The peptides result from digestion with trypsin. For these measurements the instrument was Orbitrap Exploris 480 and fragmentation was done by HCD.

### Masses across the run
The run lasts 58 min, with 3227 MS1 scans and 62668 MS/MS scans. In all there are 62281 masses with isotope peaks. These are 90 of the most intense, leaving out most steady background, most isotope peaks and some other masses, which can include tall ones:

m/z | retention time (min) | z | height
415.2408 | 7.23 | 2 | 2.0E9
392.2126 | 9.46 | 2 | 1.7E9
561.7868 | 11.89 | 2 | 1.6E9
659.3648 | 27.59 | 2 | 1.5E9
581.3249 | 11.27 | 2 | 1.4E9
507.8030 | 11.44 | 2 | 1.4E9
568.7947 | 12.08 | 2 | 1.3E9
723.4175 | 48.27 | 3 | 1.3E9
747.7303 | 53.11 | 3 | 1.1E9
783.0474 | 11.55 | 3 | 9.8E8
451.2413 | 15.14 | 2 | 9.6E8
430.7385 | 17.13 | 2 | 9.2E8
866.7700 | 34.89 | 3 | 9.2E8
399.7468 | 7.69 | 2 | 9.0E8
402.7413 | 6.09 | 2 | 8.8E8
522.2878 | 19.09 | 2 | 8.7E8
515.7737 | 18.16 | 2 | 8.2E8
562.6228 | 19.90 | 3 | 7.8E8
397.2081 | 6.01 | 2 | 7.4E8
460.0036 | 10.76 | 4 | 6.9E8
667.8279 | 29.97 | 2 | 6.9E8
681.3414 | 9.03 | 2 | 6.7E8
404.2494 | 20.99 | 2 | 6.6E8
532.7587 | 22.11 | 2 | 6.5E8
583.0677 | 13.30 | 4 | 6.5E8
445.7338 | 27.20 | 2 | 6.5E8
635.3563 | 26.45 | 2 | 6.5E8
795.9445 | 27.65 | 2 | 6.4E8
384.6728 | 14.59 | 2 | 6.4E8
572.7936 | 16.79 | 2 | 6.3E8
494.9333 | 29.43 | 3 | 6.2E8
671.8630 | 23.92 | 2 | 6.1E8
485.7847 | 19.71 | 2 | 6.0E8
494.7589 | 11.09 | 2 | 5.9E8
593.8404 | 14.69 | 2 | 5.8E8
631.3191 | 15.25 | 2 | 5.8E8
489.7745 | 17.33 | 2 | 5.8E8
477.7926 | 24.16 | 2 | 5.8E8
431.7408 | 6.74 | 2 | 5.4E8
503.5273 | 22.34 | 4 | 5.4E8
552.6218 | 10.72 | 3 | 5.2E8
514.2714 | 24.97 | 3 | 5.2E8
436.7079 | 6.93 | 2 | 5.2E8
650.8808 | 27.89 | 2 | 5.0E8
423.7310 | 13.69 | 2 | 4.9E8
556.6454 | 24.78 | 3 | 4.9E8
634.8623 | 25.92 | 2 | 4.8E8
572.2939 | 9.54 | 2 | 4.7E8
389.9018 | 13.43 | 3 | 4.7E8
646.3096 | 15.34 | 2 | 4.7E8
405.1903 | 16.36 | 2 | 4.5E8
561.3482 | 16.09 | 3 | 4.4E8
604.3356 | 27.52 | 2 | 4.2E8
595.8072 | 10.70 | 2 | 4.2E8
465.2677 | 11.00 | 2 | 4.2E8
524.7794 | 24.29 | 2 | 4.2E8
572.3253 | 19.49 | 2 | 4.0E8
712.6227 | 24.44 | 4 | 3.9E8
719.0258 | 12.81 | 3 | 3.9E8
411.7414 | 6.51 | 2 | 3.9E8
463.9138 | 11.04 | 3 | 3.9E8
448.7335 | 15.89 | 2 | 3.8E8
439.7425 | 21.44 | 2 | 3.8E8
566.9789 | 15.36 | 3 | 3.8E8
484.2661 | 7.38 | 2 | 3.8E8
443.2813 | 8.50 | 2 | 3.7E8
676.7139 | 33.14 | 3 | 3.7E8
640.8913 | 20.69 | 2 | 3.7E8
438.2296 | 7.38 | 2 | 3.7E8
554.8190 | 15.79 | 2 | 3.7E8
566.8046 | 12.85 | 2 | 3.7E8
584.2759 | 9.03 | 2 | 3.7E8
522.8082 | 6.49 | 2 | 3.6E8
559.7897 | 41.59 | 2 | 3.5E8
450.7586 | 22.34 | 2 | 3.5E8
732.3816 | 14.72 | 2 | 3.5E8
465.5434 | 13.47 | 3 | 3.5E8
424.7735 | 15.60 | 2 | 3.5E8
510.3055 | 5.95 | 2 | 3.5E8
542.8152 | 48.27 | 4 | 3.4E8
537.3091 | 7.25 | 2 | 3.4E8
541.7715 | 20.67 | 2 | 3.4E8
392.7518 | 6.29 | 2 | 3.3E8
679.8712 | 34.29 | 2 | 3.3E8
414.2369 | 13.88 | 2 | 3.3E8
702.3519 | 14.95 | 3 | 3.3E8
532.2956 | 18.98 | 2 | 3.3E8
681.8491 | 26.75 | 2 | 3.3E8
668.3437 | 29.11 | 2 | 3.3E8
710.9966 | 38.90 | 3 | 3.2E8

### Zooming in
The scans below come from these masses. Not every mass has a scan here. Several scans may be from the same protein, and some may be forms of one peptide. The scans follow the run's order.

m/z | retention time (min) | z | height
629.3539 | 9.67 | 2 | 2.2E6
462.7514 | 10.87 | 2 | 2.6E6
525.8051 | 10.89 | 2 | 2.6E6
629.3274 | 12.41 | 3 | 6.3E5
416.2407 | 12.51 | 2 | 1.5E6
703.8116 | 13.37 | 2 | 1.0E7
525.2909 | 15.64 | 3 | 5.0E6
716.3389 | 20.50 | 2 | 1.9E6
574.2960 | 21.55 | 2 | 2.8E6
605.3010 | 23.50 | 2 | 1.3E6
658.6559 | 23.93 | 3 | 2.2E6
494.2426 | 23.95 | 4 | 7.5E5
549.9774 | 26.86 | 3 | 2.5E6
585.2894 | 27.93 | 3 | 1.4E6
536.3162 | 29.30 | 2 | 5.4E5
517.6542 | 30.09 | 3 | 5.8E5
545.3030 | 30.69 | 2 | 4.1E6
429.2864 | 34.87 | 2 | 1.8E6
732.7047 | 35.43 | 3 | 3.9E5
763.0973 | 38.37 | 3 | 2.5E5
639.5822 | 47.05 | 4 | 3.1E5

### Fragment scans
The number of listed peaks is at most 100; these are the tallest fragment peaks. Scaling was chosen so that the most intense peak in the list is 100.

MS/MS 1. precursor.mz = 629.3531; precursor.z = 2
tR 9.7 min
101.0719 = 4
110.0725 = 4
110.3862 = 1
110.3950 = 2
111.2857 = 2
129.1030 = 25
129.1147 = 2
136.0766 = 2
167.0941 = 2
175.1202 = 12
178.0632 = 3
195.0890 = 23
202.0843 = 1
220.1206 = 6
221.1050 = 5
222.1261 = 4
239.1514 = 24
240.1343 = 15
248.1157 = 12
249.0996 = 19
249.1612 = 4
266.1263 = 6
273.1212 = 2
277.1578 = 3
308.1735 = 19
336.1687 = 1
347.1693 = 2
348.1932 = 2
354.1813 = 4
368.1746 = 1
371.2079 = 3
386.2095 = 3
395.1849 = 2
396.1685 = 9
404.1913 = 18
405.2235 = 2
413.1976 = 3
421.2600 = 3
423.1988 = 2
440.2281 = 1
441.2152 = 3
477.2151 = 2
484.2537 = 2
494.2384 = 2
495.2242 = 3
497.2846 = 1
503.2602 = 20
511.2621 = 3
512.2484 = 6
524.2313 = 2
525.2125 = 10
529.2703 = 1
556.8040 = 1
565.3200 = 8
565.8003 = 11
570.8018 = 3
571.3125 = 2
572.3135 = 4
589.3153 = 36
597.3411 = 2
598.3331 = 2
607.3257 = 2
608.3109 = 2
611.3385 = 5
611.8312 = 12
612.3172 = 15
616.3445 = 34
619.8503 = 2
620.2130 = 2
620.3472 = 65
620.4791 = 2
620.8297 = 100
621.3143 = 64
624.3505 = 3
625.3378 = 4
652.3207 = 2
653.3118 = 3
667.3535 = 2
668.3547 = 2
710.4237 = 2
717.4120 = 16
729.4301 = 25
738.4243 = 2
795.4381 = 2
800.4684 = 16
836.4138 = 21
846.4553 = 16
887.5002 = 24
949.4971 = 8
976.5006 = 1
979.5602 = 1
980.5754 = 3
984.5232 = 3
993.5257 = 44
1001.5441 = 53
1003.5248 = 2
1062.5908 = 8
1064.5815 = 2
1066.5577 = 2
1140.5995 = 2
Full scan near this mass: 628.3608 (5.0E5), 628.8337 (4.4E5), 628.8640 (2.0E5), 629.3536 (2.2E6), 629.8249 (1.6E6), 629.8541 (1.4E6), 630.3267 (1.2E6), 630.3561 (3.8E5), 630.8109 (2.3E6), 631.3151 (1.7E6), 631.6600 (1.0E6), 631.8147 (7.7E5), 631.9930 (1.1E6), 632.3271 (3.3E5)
Ions assigned:
a1 101.0719
Imm-R 129.1147
y1 175.1202
int(NS) 202.0843
b2-H2O 239.1514
b2-NH3 240.1343
y2-NH3 273.1212
y3 347.1693
b3-NH3 354.1813
b3 371.2079
y4 404.1913
b4-H2O 440.2281
b4-NH3 441.2152
y5 503.2602
b5-H2O 511.2621
b5-NH3 512.2484
y11++ 565.3200
y6-H2O 598.3331
y6 616.3445
precursor-H2O++ 620.3472
b6-H2O 624.3505
b6-NH3 625.3378
y7 729.4301
b7-NH3 738.4243
y8 800.4684
y9 887.5002
y10-NH3 984.5232
y10 1001.5441
b11-NH3 1066.5577
Peptide call: QKNSAIIVGGDR (prob. 99%)
Likely co-fragmented peptide: QHFEKPSVMR, 2+, precursor 629.83. Ions: b2 266.1263, b3 413.1976, y5 589.3153, y6 717.4120, y7 846.4553, y8 993.5257

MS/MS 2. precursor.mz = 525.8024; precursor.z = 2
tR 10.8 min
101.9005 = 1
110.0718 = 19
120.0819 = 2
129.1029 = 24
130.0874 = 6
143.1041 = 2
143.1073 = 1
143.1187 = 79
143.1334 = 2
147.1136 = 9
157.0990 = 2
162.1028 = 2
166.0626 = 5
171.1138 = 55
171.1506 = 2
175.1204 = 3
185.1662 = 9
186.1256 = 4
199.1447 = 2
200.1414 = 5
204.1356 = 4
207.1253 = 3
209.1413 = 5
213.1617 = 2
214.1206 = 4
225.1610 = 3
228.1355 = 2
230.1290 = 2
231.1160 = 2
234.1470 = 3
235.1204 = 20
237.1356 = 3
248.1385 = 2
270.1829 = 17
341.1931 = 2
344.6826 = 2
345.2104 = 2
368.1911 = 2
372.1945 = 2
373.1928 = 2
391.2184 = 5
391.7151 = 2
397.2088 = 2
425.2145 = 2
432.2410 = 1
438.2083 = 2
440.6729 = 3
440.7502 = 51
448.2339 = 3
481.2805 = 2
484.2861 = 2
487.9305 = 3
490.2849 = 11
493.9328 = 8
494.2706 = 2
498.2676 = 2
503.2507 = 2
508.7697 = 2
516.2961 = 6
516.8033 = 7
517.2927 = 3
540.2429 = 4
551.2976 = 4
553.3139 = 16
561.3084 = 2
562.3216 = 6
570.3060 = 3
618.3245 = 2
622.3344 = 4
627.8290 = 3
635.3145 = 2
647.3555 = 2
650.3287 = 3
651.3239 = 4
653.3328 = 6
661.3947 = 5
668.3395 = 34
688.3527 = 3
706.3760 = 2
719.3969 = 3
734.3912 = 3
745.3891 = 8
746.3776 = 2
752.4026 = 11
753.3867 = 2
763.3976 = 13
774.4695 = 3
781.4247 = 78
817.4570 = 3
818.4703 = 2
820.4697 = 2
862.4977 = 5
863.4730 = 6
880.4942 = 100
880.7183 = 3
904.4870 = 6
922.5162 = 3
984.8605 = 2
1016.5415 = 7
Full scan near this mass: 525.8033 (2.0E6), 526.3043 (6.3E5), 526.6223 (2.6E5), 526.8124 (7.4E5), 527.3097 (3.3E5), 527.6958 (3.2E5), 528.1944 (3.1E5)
Ions assigned:
y1-H2O 129.1029
y1-NH3 130.0874
a2 143.1187
y1 147.1136
b2 171.1138
int(VV-CO) 171.1506
int(VI-CO) 185.1662
int(VV) 199.1447
int(VI) 213.1617
y2 234.1470
b3 270.1829
y6++ 391.2184
y3 397.2088
y7-NH3++ 432.2410
y7++ 440.7502
y8-H2O++ 481.2805
y8++ 490.2849
precursor-H2O++ 516.8033
precursor-NH3++ 517.2927
y4 553.3139
y5-H2O 650.3287
y5 668.3395
y6 781.4247
b7 817.4570
y7-NH3 863.4730
y7 880.4942
b8 904.4870
Peptide call: AVVIDRYSK (prob. 99%)

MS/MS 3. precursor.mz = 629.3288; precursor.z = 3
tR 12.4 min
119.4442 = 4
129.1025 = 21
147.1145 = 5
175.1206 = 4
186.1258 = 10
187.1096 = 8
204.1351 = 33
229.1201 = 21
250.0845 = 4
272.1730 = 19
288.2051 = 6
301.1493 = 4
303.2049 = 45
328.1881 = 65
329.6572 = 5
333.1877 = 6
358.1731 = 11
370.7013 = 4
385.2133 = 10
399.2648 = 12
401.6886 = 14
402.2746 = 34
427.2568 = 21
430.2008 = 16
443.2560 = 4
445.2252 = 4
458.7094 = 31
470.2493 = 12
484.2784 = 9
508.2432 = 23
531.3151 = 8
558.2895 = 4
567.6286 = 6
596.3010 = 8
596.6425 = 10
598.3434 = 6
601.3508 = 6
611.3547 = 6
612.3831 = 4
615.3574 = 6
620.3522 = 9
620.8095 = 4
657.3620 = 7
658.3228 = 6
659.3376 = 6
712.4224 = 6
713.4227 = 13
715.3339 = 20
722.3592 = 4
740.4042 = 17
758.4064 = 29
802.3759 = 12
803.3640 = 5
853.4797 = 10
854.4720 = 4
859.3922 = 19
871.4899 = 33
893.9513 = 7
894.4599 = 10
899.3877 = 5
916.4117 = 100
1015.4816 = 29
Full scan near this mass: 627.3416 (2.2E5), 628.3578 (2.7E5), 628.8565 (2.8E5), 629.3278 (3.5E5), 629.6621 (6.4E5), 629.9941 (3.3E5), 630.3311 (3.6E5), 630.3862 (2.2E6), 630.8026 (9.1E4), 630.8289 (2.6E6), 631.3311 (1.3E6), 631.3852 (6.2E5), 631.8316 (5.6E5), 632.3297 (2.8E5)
Ions assigned:
y1 175.1206
int(GK) 186.1258
b2 187.1096
y5++ 301.1493
y6++ 329.6572
y3 333.1877
y7++ 358.1731
b8-H2O++ 370.7013
y8++ 401.6886
y9++ 430.2008
b5 443.2560
y10++ 458.7094
y4 470.2493
y11++ 508.2432
b6 558.2895
y19+++ 596.3010
b7 657.3620
y6 658.3228
y7 715.3339
y15++ 722.3592
b8-H2O 740.4042
b8 758.4064
y8 802.3759
b9-H2O 853.4797
b9-NH3 854.4720
y9 859.3922
b9 871.4899
y19++ 893.9513
y19++ M+1 894.4599
y10-NH3 899.3877
y10 916.4117
y11 1015.4816
Peptide call: VSAGKDVTIVGGSGGMHTGR (prob. 99%)

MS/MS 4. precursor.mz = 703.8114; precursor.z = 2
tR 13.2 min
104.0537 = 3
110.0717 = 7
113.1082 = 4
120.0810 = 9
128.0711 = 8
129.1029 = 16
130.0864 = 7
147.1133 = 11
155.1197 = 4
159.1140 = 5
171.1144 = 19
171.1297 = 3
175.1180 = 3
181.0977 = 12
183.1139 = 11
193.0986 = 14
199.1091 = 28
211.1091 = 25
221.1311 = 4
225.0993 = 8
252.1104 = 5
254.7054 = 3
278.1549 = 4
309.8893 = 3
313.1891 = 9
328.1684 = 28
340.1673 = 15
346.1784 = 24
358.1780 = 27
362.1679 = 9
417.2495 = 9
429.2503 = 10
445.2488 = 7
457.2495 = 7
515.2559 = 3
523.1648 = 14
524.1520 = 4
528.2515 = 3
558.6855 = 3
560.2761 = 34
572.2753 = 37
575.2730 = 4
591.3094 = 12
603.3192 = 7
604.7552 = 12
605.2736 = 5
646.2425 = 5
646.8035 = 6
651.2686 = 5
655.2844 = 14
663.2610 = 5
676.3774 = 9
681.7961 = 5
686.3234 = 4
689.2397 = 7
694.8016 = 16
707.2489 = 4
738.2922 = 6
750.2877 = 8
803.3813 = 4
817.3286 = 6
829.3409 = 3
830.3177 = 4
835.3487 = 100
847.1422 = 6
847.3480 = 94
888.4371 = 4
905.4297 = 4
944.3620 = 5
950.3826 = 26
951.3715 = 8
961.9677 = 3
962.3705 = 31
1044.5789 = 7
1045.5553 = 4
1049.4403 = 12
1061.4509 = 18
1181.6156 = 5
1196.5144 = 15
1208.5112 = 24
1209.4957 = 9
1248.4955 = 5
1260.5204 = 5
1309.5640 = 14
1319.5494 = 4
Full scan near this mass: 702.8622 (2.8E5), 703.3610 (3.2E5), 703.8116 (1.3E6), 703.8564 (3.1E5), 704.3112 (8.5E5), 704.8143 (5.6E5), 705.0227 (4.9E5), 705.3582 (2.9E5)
Ions assigned: no ion series assigned
Peptide call: no peptide assigned

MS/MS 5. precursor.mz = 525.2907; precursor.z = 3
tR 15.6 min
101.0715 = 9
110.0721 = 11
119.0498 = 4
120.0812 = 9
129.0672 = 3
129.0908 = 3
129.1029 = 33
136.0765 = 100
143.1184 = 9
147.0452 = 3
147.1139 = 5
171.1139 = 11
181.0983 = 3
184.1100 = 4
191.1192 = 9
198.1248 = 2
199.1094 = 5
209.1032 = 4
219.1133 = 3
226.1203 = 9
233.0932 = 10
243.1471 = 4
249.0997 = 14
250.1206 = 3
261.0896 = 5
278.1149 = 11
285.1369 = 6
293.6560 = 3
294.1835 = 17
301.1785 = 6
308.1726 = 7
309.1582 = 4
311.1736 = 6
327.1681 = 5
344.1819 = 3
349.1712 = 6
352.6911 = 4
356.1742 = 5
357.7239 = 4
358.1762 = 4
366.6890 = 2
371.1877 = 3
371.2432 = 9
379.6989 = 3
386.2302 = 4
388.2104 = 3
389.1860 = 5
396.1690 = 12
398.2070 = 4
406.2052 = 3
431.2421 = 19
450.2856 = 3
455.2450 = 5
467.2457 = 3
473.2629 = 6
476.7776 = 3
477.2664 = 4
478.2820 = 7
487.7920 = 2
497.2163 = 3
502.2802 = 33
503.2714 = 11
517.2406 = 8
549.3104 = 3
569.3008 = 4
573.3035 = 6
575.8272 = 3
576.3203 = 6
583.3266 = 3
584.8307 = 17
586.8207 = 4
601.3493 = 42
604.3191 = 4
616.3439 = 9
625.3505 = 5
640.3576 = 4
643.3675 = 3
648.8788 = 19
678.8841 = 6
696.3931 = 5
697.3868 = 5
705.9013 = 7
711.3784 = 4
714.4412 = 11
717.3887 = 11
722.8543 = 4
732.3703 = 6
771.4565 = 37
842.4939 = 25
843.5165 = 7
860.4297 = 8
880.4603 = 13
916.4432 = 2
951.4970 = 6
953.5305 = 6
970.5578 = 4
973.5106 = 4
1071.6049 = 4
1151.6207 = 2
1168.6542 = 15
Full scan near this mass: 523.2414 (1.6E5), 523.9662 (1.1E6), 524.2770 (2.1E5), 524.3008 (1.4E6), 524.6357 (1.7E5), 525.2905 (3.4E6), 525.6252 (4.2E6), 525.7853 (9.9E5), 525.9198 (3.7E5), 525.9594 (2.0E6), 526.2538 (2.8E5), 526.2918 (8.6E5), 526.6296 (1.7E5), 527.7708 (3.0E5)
Ions assigned: no ion series assigned
Peptide call: unidentified

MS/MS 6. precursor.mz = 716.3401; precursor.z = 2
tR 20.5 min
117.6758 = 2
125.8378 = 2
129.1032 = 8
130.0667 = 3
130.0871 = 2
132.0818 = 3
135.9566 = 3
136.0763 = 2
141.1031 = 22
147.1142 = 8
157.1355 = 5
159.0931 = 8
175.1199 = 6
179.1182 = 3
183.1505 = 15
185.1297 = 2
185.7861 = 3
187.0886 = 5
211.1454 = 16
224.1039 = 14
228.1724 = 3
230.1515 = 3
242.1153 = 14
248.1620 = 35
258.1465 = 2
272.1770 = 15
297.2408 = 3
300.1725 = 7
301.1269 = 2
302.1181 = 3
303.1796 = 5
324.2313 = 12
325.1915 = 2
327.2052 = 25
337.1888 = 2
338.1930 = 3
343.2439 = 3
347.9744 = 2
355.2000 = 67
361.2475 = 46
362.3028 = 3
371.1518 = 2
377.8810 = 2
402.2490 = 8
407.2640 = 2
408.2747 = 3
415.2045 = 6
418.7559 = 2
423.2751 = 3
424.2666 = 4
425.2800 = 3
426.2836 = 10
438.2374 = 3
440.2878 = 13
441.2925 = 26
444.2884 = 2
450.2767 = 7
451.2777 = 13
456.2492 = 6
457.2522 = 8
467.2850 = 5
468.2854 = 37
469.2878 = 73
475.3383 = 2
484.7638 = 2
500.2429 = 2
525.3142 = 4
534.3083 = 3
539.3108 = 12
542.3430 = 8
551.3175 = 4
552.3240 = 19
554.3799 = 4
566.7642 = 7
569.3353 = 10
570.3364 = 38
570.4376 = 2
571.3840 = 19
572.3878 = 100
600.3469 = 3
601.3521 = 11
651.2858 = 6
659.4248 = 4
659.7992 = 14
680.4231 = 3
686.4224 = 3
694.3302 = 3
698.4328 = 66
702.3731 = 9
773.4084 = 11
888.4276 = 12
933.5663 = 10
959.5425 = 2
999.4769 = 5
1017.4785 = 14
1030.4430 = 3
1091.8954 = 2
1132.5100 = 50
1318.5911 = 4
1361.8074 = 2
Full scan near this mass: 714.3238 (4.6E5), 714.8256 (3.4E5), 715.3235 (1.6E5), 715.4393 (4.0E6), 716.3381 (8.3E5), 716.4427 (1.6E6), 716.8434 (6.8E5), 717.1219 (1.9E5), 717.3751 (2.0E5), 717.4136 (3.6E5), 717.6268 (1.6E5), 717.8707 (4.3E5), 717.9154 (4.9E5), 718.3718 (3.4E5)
Ions assigned:
Imm-Y 136.0763
Imm-W 159.0931
y1 175.1199
a2 272.1770
b2 300.1725
y2 303.1796
y3 402.2490
b3 415.2045
y8-H2O++ 500.2429
y4 539.3108
y9++ 566.7642
y10-NH3++ 651.2858
y10++ 659.7992
y5 702.3731
y6 773.4084
y8-H2O 999.4769
y8 1017.4785
b8 1030.4430
y9 1132.5100
y10 1318.5911
Peptide call: LWDEDAYHVQR (prob. 99%)

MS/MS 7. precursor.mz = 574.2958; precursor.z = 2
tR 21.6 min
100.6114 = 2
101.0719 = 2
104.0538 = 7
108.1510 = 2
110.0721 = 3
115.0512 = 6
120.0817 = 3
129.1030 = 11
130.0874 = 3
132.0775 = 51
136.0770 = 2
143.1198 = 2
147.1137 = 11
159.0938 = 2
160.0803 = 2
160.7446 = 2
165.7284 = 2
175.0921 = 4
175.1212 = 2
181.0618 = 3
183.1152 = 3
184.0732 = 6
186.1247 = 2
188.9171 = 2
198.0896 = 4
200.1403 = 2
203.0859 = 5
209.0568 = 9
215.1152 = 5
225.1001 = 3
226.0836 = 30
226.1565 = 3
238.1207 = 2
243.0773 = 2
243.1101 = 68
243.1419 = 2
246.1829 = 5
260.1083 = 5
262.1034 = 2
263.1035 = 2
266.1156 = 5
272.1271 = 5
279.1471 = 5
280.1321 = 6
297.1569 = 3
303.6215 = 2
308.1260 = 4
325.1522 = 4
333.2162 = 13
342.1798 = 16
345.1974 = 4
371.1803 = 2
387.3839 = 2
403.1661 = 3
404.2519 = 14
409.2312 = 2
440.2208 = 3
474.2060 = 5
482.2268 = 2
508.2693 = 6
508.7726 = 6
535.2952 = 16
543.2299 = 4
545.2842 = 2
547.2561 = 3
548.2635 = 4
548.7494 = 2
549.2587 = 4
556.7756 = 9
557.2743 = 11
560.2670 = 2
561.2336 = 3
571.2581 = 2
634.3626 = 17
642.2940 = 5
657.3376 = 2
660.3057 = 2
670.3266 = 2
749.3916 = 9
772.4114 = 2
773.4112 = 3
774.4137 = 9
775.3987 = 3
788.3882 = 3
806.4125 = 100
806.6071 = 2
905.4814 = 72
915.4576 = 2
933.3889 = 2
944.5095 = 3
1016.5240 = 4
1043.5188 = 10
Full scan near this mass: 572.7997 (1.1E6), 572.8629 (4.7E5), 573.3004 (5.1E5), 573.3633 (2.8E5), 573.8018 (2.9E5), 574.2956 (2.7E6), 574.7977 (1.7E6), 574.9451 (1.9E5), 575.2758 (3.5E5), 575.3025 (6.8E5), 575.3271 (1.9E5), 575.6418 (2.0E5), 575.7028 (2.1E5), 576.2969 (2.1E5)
Ions assigned:
Imm-Q 101.0719
Imm-M 104.0538
y1-H2O 129.1030
y1-NH3 130.0874
y1 147.1137
int(MA-CO) 175.0921
int(MA) 203.0859
a2 215.1152
b2-H2O 225.1001
b2-NH3 226.0836
b2 243.1101
y2 246.1829
int(VGD) 272.1271
b3-NH3 325.1522
y3 333.2162
b3 342.1798
int(GDVM) 403.1661
y4 404.2519
y10-H2O++ 508.2693
y10-H2O++ M+1 508.7726
y5 535.2952
y6 634.3626
y7 749.3916
y8 806.4125
y9 905.4814
Peptide call: NQVGDVMASVK (prob. 99%)

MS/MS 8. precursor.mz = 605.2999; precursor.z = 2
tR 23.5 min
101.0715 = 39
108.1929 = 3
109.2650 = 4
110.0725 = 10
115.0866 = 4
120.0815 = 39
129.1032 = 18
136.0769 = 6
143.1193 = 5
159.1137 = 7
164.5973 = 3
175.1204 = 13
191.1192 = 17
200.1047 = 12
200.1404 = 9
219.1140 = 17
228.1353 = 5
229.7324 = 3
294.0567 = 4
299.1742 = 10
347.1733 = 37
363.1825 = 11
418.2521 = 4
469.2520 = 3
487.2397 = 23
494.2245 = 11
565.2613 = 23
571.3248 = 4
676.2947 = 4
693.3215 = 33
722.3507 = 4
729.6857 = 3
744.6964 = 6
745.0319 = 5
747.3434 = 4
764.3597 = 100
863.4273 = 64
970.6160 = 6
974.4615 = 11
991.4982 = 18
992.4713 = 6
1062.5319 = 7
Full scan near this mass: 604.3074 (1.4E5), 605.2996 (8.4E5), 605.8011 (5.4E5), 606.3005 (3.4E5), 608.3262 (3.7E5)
Ions assigned:
Imm-Q 101.0715
Imm-F 120.0815
y1 175.1204
a2 191.1192
int(AQ) 200.1047
int(QV-CO) 200.1404
b2 219.1140
int(QV) 228.1353
int(AQV) 299.1742
b3 347.1733
y3 363.1825
y4 494.2245
y5 565.2613
y6-NH3 676.2947
y6 693.3215
y7 764.3597
y8 863.4273
y9-NH3 974.4615
y10 1062.5319
Peptide call: FAQVAQAMGMR (prob. 99%)

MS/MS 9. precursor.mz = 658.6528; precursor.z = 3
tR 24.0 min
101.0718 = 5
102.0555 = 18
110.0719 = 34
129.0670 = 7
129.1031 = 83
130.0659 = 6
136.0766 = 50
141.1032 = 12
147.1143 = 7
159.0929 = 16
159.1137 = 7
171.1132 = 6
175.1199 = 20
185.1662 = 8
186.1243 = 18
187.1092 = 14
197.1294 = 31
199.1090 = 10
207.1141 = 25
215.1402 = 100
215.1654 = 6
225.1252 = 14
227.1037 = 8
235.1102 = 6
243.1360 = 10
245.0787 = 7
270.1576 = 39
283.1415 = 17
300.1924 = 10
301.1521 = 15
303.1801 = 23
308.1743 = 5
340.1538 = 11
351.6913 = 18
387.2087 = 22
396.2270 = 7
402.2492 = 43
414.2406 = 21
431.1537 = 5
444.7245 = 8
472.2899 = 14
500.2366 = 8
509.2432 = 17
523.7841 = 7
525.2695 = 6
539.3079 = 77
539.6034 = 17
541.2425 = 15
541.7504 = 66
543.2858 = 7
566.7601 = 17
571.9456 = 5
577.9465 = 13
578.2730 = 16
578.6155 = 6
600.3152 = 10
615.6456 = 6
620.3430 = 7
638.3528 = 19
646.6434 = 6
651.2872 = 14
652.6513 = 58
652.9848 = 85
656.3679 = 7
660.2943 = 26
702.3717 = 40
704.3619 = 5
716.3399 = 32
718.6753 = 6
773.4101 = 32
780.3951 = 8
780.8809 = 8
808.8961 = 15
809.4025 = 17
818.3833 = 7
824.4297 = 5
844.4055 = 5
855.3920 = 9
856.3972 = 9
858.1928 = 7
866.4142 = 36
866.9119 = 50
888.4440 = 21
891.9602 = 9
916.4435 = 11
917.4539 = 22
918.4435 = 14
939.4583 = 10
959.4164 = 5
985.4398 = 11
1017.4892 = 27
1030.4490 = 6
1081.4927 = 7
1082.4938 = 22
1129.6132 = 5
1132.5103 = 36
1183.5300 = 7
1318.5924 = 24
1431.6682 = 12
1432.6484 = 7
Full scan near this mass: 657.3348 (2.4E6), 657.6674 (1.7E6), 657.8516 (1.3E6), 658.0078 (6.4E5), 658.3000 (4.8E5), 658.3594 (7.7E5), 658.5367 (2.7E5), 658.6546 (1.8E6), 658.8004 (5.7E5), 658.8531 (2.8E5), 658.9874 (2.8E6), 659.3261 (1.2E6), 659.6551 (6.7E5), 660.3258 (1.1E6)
Compared with scan 6, the neutral mass is about 542.27 Da heavier. Shared peaks include that scan's y3, y4, y5, y6, y8, y9, y9++ and y10.
Ions assigned:
Imm-Q 101.0718
a1 102.0555
Imm-H 110.0719
Imm-Y 136.0766
Imm-W 159.0929
y1 175.1199
int(GK) 186.1243
int(AY-CO) 207.1141
a2 215.1402
b2-H2O 225.1252
int(AY) 235.1102
b2 243.1360
int(DE) 245.0787
y4++ 270.1576
int(DGK) 301.1521
y2 303.1801
b3-H2O 340.1538
y5++ 351.6913
y6++ 387.2087
y3 402.2492
int(IDGK) 414.2406
y7++ 444.7245
y8-H2O++ 500.2366
y8++ 509.2432
b5-H2O 525.2695
y4 539.3079
y13+++ 539.6034
b5 543.2858
y9++ 566.7601
y14+++ 577.9465
b6-H2O 638.3528
y10-NH3++ 651.2872
precursor-H2O+++ 652.6513
precursor-NH3+++ 652.9848
b6 656.3679
y5 702.3717
y11++ 716.3399
y6 773.4101
y12++ 780.3951
y13++ 808.8961
y13++ M+1 809.4025
b7-H2O 824.4297
y14++ 866.4142
y14++ M+1 866.9119
y7 888.4440
b8-H2O 939.4583
y8 1017.4892
y9 1132.5103
b10-H2O 1183.5300
y10 1318.5924
y11 1431.6682
Peptide call: EIDGKLWDEDAYHVQR (prob. 99%)

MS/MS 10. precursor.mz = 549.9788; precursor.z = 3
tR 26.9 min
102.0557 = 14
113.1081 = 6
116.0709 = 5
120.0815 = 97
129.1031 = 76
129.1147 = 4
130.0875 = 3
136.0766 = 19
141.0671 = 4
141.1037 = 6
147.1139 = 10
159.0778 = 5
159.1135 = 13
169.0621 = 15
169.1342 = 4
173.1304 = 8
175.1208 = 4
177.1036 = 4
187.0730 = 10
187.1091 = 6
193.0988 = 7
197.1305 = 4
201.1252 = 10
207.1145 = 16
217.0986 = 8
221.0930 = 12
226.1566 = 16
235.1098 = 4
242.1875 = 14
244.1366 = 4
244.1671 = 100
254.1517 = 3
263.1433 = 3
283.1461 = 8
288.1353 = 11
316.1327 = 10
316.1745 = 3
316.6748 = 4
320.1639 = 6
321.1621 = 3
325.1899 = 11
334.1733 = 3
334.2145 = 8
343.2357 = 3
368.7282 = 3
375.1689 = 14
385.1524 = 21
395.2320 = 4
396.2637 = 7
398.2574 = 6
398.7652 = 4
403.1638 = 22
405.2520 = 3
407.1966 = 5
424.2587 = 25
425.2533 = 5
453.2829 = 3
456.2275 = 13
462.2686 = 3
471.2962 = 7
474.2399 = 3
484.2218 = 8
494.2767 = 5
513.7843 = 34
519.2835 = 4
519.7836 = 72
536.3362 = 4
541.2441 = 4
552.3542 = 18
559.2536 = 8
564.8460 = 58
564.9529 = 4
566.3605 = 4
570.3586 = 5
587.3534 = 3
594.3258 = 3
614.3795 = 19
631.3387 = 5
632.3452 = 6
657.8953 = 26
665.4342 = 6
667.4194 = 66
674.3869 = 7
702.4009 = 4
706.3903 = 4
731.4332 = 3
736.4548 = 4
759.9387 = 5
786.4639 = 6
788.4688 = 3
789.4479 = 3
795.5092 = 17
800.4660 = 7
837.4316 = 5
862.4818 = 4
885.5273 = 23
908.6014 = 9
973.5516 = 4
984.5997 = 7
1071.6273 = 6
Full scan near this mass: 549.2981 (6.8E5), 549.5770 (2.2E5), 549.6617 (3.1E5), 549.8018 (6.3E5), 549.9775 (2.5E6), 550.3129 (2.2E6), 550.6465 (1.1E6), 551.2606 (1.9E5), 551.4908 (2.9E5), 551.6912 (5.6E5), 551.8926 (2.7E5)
Ions assigned:
a1 102.0557
Imm-F 120.0815
y1-H2O 129.1031
y1-NH3 130.0875
Imm-Y 136.0766
y1 147.1139
a2 159.0778
int(SV-CO) 159.1135
b2-H2O 169.0621
int(PV-CO) 169.1342
b2 187.0730
int(SV) 187.1091
int(GY-CO) 193.0988
int(PV) 197.1305
int(FS-CO) 207.1145
int(FS-H2O) 217.0986
int(GY) 221.0930
y2-H2O 226.1566
int(FS) 235.1098
int(LK) 242.1875
y2 244.1671
int(PVG) 254.1517
b3-H2O 316.1327
int(VGY) 320.1639
int(PVGA) 325.1899
y7++ 334.2145
y3 343.2357
y4-H2O 396.2637
y8++ 398.2574
b4-H2O 403.1638
int(YLK) 405.2520
int(SVGY) 407.1966
int(PVGAV) 424.2587
y5 471.2962
y10++ 536.3362
b6-H2O 559.2536
y11++ 564.8460
y6 570.3586
y12++ 614.3795
y13++ 657.8953
y7 667.4194
y14++ 731.4332
y15++ 759.9387
y8 795.5092
y9 908.6014
Peptide call: EGFSVGYLKPVGAVPK (prob. 99%)

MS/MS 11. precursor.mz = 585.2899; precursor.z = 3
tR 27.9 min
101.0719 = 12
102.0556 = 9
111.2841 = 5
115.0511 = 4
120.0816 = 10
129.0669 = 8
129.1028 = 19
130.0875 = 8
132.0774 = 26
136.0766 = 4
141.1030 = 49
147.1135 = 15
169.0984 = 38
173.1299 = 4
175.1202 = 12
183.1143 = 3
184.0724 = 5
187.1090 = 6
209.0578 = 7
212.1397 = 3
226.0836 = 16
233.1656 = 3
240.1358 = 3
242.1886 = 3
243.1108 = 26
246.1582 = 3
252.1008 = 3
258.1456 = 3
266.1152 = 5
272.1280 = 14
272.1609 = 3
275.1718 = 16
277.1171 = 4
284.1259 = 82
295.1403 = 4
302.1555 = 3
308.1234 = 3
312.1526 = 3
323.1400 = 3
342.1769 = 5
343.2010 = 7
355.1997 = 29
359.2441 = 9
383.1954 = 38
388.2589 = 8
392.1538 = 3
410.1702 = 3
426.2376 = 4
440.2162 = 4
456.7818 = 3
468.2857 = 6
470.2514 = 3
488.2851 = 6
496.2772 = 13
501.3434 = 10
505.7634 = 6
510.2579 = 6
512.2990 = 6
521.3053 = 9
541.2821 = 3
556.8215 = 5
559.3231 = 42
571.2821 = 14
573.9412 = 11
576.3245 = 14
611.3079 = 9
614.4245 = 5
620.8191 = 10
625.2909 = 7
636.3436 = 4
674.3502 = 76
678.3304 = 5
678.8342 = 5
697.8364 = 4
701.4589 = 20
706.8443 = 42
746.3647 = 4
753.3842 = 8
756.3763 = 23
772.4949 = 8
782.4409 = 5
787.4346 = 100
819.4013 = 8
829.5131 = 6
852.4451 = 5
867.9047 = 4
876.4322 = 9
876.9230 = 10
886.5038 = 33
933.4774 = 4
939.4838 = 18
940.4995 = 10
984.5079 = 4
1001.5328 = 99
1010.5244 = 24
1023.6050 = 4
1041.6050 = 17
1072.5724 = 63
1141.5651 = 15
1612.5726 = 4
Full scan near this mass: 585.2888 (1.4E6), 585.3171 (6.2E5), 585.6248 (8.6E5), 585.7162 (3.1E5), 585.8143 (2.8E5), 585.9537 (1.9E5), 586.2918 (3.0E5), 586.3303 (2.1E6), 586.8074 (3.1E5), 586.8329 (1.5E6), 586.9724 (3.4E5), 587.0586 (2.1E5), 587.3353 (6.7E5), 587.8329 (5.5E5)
Against scan 7, this peptide measures about 606.27 Da heavier. Shared peaks include that scan's b2, b3 and y1. Moved by the same mass: that scan's y2 to 852.4451 (y7 here), y3 to 939.4838 (y8 here), y4 to 1010.5244 (y9 here), y5 to 1141.5651 (y10 here).
Ions assigned:
Imm-Q 101.0719
Imm-E 102.0556
y1-H2O 129.1028
y1-NH3 130.0875
Imm-Y 136.0766
y1 147.1135
b2-NH3 226.0836
b2 243.1108
y2-H2O 258.1456
b3 342.1769
y8++ 470.2514
y9++ 505.7634
y4 510.2579
y10++ 571.2821
y11++ 620.8191
y5 625.2909
y12++ 678.3304
y12++ M+1 678.8342
y13-H2O++ 697.8364
y13++ 706.8443
y6 753.3842
y14++ 756.3763
y7 852.4451
y8 939.4838
y9 1010.5244
y10 1141.5651
Peptide call: NQVGDVMASVKDAYEK (prob. 99%)

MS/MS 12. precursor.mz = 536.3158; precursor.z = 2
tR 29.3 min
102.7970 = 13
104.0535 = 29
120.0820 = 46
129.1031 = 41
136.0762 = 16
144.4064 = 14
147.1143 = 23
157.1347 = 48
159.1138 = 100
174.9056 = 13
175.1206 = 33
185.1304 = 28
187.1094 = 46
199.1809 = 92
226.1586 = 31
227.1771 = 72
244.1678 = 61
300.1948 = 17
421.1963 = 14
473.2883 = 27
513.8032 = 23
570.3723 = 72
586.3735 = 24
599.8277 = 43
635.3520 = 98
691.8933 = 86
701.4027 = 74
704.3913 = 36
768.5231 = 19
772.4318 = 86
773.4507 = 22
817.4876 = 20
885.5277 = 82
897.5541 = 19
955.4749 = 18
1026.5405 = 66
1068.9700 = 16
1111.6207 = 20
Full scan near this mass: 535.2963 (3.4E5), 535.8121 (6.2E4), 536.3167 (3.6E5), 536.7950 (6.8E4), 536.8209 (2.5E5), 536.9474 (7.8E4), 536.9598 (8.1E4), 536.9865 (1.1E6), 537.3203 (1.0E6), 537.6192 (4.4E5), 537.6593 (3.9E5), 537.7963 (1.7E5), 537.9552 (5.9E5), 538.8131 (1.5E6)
Ions assigned:
a2 159.1138
y1 175.1206
b2 187.1094
b3 300.1948
y4 473.2883
y5 586.3735
y6 701.4027
y7 772.4318
y8 885.5277
Peptide call: SVLADLVAQR (prob. 99%)

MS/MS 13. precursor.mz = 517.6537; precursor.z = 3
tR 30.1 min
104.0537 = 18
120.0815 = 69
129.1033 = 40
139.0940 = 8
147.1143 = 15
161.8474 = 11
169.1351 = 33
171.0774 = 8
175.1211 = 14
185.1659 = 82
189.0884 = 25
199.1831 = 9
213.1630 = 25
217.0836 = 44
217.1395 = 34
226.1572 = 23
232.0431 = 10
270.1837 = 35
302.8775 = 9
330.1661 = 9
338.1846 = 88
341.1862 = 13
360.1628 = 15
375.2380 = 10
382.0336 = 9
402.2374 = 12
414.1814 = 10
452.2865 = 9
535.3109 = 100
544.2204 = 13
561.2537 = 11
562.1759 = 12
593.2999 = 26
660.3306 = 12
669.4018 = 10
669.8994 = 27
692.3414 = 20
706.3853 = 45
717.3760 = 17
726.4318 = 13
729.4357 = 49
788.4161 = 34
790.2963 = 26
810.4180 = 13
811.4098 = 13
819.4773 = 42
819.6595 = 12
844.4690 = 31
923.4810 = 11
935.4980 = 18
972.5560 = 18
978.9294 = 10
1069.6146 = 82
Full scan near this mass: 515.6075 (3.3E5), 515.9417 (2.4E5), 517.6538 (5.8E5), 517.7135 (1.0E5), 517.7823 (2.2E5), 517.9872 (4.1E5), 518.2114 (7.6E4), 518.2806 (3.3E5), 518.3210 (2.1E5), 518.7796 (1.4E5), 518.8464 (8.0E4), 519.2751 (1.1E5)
Ions assigned:
Imm-M 104.0537
y1-H2O 129.1033
y1 147.1143
a2 185.1659
b2 213.1630
b3 270.1837
int(PKD) 341.1862
y10++ 535.3109
y13++ 669.8994
y14++ 726.4318
y7 729.4357
y8 844.4690
y9 972.5560
y10 1069.6146
Peptide call: VLGVIPKDPLMGAIK (prob. 99%)

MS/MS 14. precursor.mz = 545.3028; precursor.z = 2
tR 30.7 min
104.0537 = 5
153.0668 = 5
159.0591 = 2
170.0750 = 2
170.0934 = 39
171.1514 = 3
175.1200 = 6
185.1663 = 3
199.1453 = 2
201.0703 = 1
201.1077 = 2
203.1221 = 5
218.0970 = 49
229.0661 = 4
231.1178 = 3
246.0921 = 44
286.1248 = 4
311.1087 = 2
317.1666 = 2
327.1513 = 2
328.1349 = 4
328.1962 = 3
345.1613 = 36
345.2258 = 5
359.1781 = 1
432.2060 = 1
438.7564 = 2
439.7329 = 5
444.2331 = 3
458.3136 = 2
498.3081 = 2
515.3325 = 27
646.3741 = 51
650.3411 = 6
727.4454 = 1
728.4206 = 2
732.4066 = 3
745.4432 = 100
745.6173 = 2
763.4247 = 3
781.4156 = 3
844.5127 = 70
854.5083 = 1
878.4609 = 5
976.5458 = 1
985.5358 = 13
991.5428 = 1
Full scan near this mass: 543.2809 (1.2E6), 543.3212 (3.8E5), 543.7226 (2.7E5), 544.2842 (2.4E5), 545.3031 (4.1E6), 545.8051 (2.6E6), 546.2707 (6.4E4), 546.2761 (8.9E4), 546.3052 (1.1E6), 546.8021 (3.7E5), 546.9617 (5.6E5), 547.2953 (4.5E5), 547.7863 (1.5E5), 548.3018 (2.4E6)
Ions assigned:
Imm-M 104.0537
int(VV-CO) 171.1514
y1 175.1200
int(VV) 199.1453
int(MV-CO) 203.1221
a2 218.0970
b2-NH3 229.0661
int(MV) 231.1178
b2 246.0921
a3 317.1666
b3-H2O 327.1513
b3-NH3 328.1349
y3-NH3 328.1962
b3 345.1613
y3 345.2258
int(MGLG) 359.1781
b4 444.2331
y4 458.3136
y5-NH3 498.3081
y5 515.3325
y6 646.3741
y7-NH3 728.4206
y7 745.4432
y8 844.5127
Peptide call: NMVVMGLGLR (prob. 99%)

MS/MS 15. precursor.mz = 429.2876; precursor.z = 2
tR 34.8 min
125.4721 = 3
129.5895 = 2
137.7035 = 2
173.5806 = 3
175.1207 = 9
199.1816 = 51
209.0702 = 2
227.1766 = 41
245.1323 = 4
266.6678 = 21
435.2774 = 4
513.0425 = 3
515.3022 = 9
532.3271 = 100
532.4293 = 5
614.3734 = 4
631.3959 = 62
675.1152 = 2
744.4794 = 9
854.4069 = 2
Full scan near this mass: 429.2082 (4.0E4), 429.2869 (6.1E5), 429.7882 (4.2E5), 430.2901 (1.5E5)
Ions assigned:
y1 175.1207
a2 199.1816
b2 227.1766
y4++ 266.6678
y3 435.2774
y4-NH3 515.3022
y4 532.3271
y5-NH3 614.3734
y5 631.3959
y6 744.4794
Peptide call: LIVPFLR (prob. 98%)

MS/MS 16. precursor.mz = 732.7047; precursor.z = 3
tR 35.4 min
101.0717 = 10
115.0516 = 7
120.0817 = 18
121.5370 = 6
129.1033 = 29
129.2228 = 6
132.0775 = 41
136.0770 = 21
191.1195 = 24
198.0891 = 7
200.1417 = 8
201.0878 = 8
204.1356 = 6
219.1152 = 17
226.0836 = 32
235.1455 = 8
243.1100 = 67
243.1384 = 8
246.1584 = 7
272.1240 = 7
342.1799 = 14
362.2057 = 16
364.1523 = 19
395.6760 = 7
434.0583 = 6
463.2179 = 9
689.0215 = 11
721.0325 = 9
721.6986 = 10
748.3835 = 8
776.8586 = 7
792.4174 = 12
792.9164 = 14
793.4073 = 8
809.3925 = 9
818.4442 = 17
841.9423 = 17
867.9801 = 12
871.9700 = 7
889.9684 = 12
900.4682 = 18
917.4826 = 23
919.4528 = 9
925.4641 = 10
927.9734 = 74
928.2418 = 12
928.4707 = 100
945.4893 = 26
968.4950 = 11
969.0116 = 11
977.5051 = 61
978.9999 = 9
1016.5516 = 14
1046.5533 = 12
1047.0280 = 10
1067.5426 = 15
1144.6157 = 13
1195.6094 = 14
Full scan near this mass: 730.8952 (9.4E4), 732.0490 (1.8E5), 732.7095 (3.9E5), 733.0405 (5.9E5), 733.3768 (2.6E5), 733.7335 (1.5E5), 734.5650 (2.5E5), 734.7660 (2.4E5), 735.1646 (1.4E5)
Against scan 11, the neutral mass is about 442.24 Da heavier. Shared peaks include that scan's b2 and b3. Moved by the same mass, divided by the ion's charge: that scan's y5 to 1067.5426 (y10 here), y10++ to 792.4174 (y15++ here), y11++ to 841.9423 (y16++ here), y13++ to 927.9734 (y18++ here), y14++ to 977.5051 (y19++ here).
Ions assigned:
Imm-Q 101.0717
y1-H2O 129.1033
Imm-Y 136.0770
y2 204.1356
b2-NH3 226.0836
b2 243.1100
int(VGD) 272.1240
b3 342.1799
y4 362.2057
int(AYE) 364.1523
y15++ 792.4174
y15++ M+1 792.9164
y16++ 841.9423
y18-NH3++ 919.4528
y18++ 927.9734
y18++ M+1 928.4707
y19-H2O++ 968.4950
y19++ 977.5051
y10 1067.5426
Peptide call: NQVGDVMASVKDAYEKVSAGK (prob. 90%)

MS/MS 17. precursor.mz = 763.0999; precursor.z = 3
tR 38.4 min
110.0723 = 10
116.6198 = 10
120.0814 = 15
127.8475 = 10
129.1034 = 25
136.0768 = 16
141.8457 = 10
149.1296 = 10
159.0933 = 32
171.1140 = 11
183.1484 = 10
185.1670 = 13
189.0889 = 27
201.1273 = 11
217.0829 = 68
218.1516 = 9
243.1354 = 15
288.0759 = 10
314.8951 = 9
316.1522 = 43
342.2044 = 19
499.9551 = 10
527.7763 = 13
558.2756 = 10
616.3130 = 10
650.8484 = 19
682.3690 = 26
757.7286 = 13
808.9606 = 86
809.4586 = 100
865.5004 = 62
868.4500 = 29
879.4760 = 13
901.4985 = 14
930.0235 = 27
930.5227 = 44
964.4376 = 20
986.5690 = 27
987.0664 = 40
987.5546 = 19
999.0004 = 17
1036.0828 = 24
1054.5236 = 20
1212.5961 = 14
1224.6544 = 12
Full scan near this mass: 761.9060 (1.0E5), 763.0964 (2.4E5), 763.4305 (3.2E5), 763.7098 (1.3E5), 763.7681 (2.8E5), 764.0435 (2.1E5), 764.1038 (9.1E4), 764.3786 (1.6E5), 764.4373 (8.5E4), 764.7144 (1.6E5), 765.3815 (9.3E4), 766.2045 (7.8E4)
Ions assigned:
y1-H2O 129.1034
Imm-Y 136.0768
a2 189.0889
y2-NH3 201.1273
b2 217.0829
y2 218.1516
b3 316.1522
int(EVL) 342.2044
b5 558.2756
y14++ 808.9606
y14++ M+1 809.4586
y15++ 865.5004
y16++ 930.0235
y16++ M+1 930.5227
y17++ 986.5690
y17++ M+1 987.0664
Peptide call: SEVLEIPIIVVREDTYNVAK (prob. 90%)

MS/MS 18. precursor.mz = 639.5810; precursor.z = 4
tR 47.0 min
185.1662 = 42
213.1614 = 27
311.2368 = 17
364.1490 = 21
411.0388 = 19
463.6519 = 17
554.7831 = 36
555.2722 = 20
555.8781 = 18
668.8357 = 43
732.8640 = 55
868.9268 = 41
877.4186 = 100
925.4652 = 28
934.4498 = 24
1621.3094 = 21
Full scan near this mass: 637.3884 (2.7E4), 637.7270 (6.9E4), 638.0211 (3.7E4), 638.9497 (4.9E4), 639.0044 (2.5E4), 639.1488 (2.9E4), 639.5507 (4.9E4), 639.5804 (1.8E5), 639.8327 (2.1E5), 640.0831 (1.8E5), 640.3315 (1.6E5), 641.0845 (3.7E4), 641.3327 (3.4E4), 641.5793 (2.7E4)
Ions assigned:
a2 185.1662
b2 213.1614
int(ESF) 364.1490
y8++ 554.7831
y10++ 668.8357
y11++ 732.8640
y14++ 877.4186
Peptide call: IVESFLIGTMQVENFMTHFRR (prob. 90%)

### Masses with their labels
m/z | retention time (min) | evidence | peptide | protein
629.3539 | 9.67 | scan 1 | QKNSAIIVGGDR | DRTGG domain-containing protein (A0A4P6HNG3)
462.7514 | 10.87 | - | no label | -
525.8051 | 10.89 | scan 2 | AVVIDRYSK | DRTGG domain-containing protein (A0A4P6HNG3)
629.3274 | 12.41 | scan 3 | VSAGKDVTIVGGSGGMHTGR | DRTGG domain-containing protein (A0A4P6HNG3)
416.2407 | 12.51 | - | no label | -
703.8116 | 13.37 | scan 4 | no label | -
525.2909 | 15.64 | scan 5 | no label | -
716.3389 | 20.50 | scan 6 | LWDEDAYHVQR | DRTGG domain-containing protein (A0A4P6HNG3)
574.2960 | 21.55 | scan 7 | NQVGDVMASVK | DRTGG domain-containing protein (A0A4P6HNG3)
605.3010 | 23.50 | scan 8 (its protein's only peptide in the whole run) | FAQVAQAMGMR | TetR family transcriptional regulator (A0A4P6HNU6) (rests on one peptide)
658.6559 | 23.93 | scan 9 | EIDGKLWDEDAYHVQR | DRTGG domain-containing protein (A0A4P6HNG3)
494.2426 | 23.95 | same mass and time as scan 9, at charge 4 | EIDGKLWDEDAYHVQR | DRTGG domain-containing protein (A0A4P6HNG3)
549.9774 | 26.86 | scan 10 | EGFSVGYLKPVGAVPK | DRTGG domain-containing protein (A0A4P6HNG3)
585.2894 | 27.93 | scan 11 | NQVGDVMASVKDAYEK | DRTGG domain-containing protein (A0A4P6HNG3)
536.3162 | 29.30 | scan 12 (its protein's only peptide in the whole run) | SVLADLVAQR | Glycosyltransferase RgtA/B/C/D-like domain-containing protein (A0A4P6HH27) (rests on one peptide)
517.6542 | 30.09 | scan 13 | VLGVIPKDPLMGAIK | DRTGG domain-containing protein (A0A4P6HNG3)
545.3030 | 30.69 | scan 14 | NMVVMGLGLR | DRTGG domain-containing protein (A0A4P6HNG3)
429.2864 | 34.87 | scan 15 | LIVPFLR | DRTGG domain-containing protein (A0A4P6HNG3)
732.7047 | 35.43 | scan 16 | NQVGDVMASVKDAYEKVSAGK | DRTGG domain-containing protein (A0A4P6HNG3)
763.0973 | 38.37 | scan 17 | SEVLEIPIIVVREDTYNVAK | DRTGG domain-containing protein (A0A4P6HNG3)
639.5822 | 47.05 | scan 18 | IVESFLIGTMQVENFMTHFRR | DRTGG domain-containing protein (A0A4P6HNG3)

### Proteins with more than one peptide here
- Scans 1, 2, 3, 6, 7, 9, 10, 11, 13, 14, 15, 16, 17 and 18: 14 peptides of DRTGG domain-containing protein (C3Y92_14175, A0A4P6HNG3, Solidesulfovibrio carbinolicus). These scans cover residues 16-25, 29-60, 87-122, 139-147, 184-190, 196-210, 232-264 and 295-314 of its 353 residues.